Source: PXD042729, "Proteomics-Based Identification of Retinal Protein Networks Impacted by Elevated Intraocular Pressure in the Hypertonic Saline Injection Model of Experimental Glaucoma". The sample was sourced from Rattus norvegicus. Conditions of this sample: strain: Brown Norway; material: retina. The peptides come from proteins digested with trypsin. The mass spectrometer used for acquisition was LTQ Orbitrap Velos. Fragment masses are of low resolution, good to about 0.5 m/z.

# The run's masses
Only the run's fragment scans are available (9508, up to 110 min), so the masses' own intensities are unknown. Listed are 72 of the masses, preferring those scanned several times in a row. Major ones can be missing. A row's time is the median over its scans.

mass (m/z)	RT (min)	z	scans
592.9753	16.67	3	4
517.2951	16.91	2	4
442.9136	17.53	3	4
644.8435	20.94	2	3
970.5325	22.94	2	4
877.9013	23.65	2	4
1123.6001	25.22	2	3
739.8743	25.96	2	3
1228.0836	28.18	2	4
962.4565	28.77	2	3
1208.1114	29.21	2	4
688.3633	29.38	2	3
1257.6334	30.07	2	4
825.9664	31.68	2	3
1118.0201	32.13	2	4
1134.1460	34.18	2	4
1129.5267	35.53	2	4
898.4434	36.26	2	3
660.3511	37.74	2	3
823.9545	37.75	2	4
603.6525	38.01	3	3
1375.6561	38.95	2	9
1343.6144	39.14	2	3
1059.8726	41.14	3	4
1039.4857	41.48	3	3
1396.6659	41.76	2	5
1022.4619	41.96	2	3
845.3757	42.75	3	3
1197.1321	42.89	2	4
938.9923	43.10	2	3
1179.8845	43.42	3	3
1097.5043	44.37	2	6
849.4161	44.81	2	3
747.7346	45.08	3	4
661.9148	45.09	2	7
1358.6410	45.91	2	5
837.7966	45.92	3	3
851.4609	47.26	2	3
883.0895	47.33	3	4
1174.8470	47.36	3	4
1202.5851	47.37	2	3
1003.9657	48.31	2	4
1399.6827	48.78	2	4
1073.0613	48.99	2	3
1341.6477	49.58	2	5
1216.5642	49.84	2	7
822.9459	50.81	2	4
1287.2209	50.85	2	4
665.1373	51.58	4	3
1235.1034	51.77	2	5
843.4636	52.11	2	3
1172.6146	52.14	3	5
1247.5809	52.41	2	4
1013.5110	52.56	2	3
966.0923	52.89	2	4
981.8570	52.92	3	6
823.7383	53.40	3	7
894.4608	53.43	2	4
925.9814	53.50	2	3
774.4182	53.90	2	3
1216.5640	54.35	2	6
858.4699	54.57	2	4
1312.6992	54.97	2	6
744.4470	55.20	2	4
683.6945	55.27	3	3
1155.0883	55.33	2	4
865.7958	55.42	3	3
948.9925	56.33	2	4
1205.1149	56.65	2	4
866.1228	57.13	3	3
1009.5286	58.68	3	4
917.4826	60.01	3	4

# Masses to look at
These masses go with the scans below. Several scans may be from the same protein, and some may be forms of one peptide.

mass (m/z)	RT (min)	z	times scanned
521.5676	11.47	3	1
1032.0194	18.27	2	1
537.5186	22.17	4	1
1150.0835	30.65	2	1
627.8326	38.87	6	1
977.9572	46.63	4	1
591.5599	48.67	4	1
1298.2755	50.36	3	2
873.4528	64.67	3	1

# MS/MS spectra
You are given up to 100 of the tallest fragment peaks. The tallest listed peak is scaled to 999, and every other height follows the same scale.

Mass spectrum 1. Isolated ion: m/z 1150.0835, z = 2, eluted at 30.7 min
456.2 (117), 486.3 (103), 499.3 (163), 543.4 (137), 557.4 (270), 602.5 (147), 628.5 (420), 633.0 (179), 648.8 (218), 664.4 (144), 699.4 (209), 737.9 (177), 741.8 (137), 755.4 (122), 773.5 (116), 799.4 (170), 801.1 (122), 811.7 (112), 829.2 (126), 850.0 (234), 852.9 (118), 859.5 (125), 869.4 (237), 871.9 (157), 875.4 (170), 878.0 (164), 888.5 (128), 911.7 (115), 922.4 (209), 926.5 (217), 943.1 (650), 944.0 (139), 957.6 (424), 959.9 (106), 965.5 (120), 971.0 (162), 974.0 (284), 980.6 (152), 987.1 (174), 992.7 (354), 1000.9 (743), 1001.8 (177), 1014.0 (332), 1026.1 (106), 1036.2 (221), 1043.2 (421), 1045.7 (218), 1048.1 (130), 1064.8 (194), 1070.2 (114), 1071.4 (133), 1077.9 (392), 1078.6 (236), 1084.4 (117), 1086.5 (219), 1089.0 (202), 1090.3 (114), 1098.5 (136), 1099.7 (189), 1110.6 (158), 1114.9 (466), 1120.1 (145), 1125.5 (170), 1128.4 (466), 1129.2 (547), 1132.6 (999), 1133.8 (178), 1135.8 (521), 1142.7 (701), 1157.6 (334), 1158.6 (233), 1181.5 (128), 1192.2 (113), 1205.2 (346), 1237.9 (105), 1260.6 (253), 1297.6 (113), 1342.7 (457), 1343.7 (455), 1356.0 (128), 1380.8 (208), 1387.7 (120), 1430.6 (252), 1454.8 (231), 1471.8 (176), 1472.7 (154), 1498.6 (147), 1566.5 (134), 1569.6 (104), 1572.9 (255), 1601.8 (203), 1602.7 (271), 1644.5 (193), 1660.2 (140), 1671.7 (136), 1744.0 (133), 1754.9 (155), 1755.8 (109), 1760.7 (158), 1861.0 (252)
Peptide matches:
- TLAEINASRADAEEEAATRIPA, almost certain
Protein: Cytoplasmic dynein 1 intermediate chain 2 (Dync1i2, Q62871)
Fragment matches:
y5 557.4
y6 628.5
y7 699.4
y9 957.6
y11 1157.6
y13 1343.7
y18++ 943.1
y20++ 1043.2
y21++ 1099.7
b11 1142.7
b13 1342.7
b14 1471.8
y17-NH3 1754.9
b14-NH3 1454.8
y11 13C 1158.6
b14 13C 1472.7
y17-NH3 13C 1755.8

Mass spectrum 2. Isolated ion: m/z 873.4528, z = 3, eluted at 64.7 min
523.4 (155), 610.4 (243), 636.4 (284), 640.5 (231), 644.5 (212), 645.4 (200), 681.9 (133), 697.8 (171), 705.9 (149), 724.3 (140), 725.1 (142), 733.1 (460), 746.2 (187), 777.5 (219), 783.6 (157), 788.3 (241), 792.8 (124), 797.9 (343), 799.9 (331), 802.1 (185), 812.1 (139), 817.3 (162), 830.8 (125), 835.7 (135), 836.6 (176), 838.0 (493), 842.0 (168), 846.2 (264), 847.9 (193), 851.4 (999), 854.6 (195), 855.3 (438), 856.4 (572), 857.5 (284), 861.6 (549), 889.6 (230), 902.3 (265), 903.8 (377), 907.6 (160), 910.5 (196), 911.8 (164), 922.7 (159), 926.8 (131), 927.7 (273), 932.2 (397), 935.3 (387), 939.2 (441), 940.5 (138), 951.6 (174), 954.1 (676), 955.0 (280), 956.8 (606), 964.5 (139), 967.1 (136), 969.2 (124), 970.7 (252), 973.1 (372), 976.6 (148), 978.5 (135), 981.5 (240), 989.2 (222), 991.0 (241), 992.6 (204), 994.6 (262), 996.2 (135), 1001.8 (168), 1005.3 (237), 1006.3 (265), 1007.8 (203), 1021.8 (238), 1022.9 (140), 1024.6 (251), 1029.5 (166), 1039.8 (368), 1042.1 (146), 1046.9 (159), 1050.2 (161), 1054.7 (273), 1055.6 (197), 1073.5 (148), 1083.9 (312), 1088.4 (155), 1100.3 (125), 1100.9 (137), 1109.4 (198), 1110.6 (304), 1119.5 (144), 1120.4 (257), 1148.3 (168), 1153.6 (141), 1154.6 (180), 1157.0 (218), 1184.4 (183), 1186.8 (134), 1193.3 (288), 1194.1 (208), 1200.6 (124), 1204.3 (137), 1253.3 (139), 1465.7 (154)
Peptide matches:
- GIHC[Carbamidomethyl]AIDASQTPDVVFASILAAFSK, almost certain
Protein: Adenylate kinase 2, mitochondrial (Ak2, P29410)
Fragment matches:
y5 523.4
y6 636.4
y8 836.6
y9 907.6
y10 1054.7
y11 1153.6
y14++ 733.1
b11 1154.6
b14 1465.7
b16++ 856.4
b18++ 935.3
b21++ 1083.9
b22++ 1119.5
b23++ 1193.3
y9-H2O 889.6
b20-H2O++ 1039.8
b22-H2O++ 1110.6
y18++ or b18-H2O++ 926.8
y10 13C 1055.6

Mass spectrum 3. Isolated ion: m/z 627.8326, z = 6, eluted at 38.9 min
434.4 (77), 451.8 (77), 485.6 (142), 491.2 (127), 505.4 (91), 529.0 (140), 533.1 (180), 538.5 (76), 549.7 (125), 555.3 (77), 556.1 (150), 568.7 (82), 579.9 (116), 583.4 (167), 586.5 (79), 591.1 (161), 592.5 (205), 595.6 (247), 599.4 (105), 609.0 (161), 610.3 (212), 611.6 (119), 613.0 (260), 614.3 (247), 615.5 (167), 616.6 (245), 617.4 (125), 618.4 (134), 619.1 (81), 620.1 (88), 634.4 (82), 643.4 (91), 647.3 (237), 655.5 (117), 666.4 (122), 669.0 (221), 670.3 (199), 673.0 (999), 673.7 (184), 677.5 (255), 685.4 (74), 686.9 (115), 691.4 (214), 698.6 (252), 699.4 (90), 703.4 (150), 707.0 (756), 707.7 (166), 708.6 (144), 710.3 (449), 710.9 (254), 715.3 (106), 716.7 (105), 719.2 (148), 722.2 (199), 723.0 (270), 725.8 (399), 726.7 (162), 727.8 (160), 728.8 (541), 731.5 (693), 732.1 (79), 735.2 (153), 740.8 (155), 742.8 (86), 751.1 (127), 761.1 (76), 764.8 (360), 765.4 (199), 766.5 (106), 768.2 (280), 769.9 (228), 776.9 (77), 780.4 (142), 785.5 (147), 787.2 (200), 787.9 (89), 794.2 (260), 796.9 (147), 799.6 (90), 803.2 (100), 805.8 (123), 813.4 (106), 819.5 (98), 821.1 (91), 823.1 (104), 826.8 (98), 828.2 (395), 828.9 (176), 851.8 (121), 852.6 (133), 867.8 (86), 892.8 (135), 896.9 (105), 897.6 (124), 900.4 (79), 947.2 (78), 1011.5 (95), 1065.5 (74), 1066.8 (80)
Peptide matches: no confident match

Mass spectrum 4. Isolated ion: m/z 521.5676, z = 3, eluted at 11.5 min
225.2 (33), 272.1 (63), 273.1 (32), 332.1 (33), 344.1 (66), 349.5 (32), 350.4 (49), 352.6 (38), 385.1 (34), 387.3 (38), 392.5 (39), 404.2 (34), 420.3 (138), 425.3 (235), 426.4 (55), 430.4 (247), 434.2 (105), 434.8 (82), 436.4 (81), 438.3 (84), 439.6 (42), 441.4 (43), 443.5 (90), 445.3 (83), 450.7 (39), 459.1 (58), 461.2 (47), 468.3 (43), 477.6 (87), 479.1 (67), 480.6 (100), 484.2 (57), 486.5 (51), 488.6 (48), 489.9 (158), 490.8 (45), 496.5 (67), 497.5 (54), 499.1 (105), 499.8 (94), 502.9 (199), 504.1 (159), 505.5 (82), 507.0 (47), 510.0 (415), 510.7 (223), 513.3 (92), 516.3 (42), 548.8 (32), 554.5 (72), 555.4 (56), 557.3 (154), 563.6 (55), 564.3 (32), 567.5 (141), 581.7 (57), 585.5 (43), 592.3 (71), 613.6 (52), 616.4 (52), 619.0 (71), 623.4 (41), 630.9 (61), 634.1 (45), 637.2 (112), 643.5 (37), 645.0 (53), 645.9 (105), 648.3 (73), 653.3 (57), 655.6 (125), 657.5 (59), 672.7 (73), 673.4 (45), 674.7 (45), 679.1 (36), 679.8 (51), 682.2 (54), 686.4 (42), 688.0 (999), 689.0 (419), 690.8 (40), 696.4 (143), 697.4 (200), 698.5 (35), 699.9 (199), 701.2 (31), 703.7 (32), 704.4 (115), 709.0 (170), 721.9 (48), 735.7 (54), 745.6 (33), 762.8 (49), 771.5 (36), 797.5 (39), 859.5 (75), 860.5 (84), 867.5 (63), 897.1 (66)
Peptide matches:
- GMTREEYEEYQK, almost certain
Protein: Complexin 4 (Cplx4, D3ZM85)
Fragment matches:
y3 438.3
y4 567.5
y5 696.4
y6 859.5
y6++ 430.4
y10++ 688.0
y11+++ 502.9
b6 704.4
b7 867.5
b7++ 434.2
b8++ 499.1
b11++ 709.0
y3-H2O 420.3
b5-H2O 557.3
b8-H2O++ 489.9
b11-H2O++ 699.9
b7-H2O++ or y9+++ 425.3

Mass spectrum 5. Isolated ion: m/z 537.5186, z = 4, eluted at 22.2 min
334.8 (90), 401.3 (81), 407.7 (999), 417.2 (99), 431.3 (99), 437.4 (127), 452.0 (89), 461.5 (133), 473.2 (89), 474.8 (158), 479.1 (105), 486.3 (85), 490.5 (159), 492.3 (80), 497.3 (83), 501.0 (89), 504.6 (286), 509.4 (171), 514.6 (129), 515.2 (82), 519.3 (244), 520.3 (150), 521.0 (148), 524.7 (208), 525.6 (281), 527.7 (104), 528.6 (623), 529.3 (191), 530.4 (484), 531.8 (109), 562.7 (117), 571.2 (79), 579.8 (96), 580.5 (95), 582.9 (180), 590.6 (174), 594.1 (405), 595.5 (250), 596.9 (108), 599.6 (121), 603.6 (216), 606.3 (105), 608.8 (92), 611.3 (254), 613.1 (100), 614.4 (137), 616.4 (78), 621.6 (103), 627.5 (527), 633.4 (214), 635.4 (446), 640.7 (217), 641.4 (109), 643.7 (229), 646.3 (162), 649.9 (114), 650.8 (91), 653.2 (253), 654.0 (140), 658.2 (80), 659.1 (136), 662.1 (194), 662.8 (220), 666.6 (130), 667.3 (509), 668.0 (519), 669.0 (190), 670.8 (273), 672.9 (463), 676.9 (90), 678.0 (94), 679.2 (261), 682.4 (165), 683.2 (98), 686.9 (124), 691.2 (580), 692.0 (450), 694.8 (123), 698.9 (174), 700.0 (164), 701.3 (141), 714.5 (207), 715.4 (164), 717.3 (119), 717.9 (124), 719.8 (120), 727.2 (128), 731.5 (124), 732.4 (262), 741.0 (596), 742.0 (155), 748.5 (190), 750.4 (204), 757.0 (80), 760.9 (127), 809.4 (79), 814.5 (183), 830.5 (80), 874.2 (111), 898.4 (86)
Peptide matches:
- FTDRGHFQNTEFHELIR, almost certain
Protein: Serine hydrolase RBBP9 (Rbbp9, O88350)
Fragment matches:
y3 401.3
y4 530.4
y6++ 407.7
b12++ 741.0
b13++ 809.4
y5 or b11++ 667.3
y6 or y13++ 814.5

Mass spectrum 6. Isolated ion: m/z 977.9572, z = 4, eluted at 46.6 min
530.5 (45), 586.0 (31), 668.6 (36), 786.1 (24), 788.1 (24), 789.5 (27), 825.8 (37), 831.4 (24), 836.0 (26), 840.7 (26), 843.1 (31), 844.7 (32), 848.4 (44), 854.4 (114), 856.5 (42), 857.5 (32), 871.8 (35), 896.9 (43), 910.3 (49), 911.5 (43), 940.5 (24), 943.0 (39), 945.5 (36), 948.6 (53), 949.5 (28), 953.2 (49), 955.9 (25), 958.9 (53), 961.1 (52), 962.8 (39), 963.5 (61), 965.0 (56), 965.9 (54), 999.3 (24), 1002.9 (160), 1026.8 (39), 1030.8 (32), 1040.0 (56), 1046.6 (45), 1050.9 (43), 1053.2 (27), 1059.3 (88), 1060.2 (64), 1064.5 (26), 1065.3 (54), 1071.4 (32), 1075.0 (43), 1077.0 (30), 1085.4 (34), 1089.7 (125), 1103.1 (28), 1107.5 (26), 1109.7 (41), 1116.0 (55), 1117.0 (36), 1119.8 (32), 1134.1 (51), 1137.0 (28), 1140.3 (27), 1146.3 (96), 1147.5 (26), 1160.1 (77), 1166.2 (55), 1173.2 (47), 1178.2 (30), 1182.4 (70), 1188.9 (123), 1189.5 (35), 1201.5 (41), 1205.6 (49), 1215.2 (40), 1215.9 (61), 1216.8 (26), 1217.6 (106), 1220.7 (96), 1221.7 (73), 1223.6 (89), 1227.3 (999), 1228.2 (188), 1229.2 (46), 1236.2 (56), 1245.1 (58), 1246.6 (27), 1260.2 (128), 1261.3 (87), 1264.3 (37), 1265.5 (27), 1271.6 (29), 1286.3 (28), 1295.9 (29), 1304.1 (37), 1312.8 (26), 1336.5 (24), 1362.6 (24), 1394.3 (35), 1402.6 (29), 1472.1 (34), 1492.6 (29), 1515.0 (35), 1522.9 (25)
Peptide matches:
- MVDEDQDEEEEKDSILGQLQNLQNM[Oxidation]DLDTIKEK, almost certain
Protein: Complexin 4 (Cplx4, D3ZM85)
Fragment matches:
y17++ 1002.9
y18++ 1059.3
y22+++ 854.4
y30+++ 1188.9
y31+++ 1227.3
y32+++ 1260.2
b10 1220.7
b21++ 1223.6
b10 13C 1221.7

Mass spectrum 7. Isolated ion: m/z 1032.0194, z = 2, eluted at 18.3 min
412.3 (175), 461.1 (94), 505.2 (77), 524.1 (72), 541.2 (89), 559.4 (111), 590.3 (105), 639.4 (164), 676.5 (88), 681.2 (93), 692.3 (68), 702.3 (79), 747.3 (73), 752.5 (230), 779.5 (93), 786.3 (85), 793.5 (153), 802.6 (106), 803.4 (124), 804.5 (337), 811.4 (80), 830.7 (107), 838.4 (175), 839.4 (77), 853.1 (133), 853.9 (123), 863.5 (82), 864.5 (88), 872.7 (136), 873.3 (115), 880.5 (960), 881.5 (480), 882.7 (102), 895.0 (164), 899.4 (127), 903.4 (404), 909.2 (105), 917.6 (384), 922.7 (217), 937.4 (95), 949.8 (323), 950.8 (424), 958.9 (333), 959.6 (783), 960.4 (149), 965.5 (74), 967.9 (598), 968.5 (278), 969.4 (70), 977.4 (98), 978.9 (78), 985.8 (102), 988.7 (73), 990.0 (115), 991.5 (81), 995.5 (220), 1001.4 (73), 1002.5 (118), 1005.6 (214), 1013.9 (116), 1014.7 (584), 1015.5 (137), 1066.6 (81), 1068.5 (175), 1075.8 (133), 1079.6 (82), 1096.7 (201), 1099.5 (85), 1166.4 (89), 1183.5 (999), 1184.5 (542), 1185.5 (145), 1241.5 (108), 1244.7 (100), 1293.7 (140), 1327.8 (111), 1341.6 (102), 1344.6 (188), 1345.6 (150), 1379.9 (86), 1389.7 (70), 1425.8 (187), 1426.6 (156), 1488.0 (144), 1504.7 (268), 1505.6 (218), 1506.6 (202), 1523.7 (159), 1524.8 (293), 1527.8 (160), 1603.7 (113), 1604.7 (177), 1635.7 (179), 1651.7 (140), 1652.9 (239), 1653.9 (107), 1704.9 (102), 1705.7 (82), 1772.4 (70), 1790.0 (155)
Peptide matches:
- KTETVC[Carbamidomethyl]TFTDGALVQHQK, almost certain
Protein: Fatty acid-binding protein 5 (Fabp5, P55053)
Fragment matches:
y3 412.3
y5 639.4
y6 752.5
y8 880.5
y9 995.5
y10 1096.7
y12 1344.6
y13 1504.7
y14 1603.7
y15 1704.9
y15++ 853.1
y16++ 917.6
y17++ 967.9
b5 559.4
b9 1068.5
b10 1183.5
b14 1523.7
b15 1651.7
y8-NH3 863.5
y10-NH3 1079.6
b5-H2O 541.2
b6-NH3 702.3
b7-NH3 803.4
b12-H2O 1293.7
y14++ or b7-H2O 802.6
b17++ or y17-H2O++ 958.9
y8 13C 881.5
b10 13C 1184.5
y12 13C 1345.6
y13 13C 1505.6
y15 13C 1705.7

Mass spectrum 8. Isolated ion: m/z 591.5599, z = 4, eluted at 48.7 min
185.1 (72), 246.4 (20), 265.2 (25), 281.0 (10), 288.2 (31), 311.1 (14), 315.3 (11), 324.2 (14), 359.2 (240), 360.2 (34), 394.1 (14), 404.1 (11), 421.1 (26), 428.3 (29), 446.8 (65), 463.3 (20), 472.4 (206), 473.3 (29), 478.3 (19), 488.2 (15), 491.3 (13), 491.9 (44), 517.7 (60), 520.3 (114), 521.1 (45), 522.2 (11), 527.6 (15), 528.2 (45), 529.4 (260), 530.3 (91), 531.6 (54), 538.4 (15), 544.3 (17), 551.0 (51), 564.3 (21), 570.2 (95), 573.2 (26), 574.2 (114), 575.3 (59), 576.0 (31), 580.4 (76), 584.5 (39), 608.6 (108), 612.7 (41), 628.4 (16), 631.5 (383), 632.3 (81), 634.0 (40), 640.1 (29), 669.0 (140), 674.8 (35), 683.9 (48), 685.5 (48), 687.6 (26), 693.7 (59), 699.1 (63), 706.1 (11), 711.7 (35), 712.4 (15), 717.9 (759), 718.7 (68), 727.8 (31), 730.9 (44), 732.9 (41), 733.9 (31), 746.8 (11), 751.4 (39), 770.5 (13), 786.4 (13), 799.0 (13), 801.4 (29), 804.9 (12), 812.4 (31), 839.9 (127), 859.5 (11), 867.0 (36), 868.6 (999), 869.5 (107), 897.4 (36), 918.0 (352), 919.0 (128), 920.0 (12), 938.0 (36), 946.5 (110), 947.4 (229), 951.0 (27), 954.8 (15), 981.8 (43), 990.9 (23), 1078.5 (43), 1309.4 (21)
Peptide matches:
- LVESHGFEDYMKELGVGLALR, almost certain
Protein: Fatty acid-binding protein 5 (Fabp5, P55053)
Fragment matches:
y2 288.2
y3 359.2
y4 472.4
y5 529.4
y7 685.5
y13++ 732.9
y19+++ 717.9
b14++ 839.9
b15++ 868.6
b16++ 918.0
b17++ 946.5
b17+++ 631.5
a2 185.1
y18-H2O+++ or b18+++ 669.0
y3 13C 360.2
y4 13C 473.3
y5 13C 530.3

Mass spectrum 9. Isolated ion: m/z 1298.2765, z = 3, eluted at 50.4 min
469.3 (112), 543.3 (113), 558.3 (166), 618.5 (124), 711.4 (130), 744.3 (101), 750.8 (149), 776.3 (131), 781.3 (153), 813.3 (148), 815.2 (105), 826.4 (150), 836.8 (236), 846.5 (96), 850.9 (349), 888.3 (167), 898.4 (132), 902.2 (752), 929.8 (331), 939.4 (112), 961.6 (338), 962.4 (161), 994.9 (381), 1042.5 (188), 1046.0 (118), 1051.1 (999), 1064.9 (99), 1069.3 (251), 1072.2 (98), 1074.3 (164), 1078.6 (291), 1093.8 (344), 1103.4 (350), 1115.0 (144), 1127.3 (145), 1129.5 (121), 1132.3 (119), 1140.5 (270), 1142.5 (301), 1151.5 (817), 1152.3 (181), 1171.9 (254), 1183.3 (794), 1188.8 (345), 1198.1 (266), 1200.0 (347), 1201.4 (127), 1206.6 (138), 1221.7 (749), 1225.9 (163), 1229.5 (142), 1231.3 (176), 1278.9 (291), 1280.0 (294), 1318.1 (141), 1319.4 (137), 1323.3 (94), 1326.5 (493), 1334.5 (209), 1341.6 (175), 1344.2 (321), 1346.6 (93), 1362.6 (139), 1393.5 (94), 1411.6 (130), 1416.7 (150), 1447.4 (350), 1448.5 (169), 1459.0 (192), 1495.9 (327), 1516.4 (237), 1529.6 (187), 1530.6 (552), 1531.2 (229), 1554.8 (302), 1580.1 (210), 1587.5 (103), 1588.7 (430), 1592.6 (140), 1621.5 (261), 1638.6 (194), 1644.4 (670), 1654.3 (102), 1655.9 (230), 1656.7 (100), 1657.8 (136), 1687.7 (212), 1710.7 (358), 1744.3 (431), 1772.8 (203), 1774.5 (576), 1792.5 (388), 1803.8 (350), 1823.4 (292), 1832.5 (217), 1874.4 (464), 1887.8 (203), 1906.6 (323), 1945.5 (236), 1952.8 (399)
Compared with scan 6, the neutral mass is about 15.99 Da lighter. Shifted by that mass, divided by the ion's charge: that scan's y17++ to 994.9, y18++ to 1051.1, y30+++ to 1183.3, y31+++ to 1221.7.
Peptide matches:
- MVDEDQDEEEEKDSILGQLQNLQNMDLDTIKEK, highly likely
Protein: Complexin 4 (Cplx4, D3ZM85)
Fragment matches:
y7 846.5
y8 961.6
y11 1334.5
y12 1447.4
y13++ 781.3
y17++ 994.9
y18++ 1051.1
y20++ 1151.5
y26++ 1530.6
y27++ 1588.7
y30+++ 1183.3
y31+++ 1221.7
b13 1592.6
b15 1792.5
b18++ 1046.0
b22++ 1280.0
b23++ 1344.2
y9-H2O or b9-NH3 1074.3
y10 or b31+++ 1206.6
y30++ or b15-H2O 1774.5
y8 13C 962.4
y12 13C 1448.5

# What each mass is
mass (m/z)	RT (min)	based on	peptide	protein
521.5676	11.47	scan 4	GMTREEYEEYQK	Cplx4
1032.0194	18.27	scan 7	KTETVC[Carbamidomethyl]TFTDGALVQHQK	Fabp5
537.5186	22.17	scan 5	FTDRGHFQNTEFHELIR	Rbbp9
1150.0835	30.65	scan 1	TLAEINASRADAEEEAATRIPA	Dync1i2
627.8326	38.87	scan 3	unknown	-
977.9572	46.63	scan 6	MVDEDQDEEEEKDSILGQLQNLQNM[Oxidation]DLDTIKEK	Cplx4
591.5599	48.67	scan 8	LVESHGFEDYMKELGVGLALR	Fabp5
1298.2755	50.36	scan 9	MVDEDQDEEEEKDSILGQLQNLQNMDLDTIKEK	Cplx4
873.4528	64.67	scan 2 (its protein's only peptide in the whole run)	GIHC[Carbamidomethyl]AIDASQTPDVVFASILAAFSK	Ak2 (rests on one peptide)

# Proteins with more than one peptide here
- Scans 4, 6 and 9: 2 peptides of Complexin 4 (Cplx4, D3ZM85). These scans cover residues 39-50 and 109-141 of its 160 residues.
- Scans 7 and 8: 2 peptides of Fatty acid-binding protein 5 (Fabp5, P55053). These scans cover residues 13-33 and 82-99 of its 135 residues.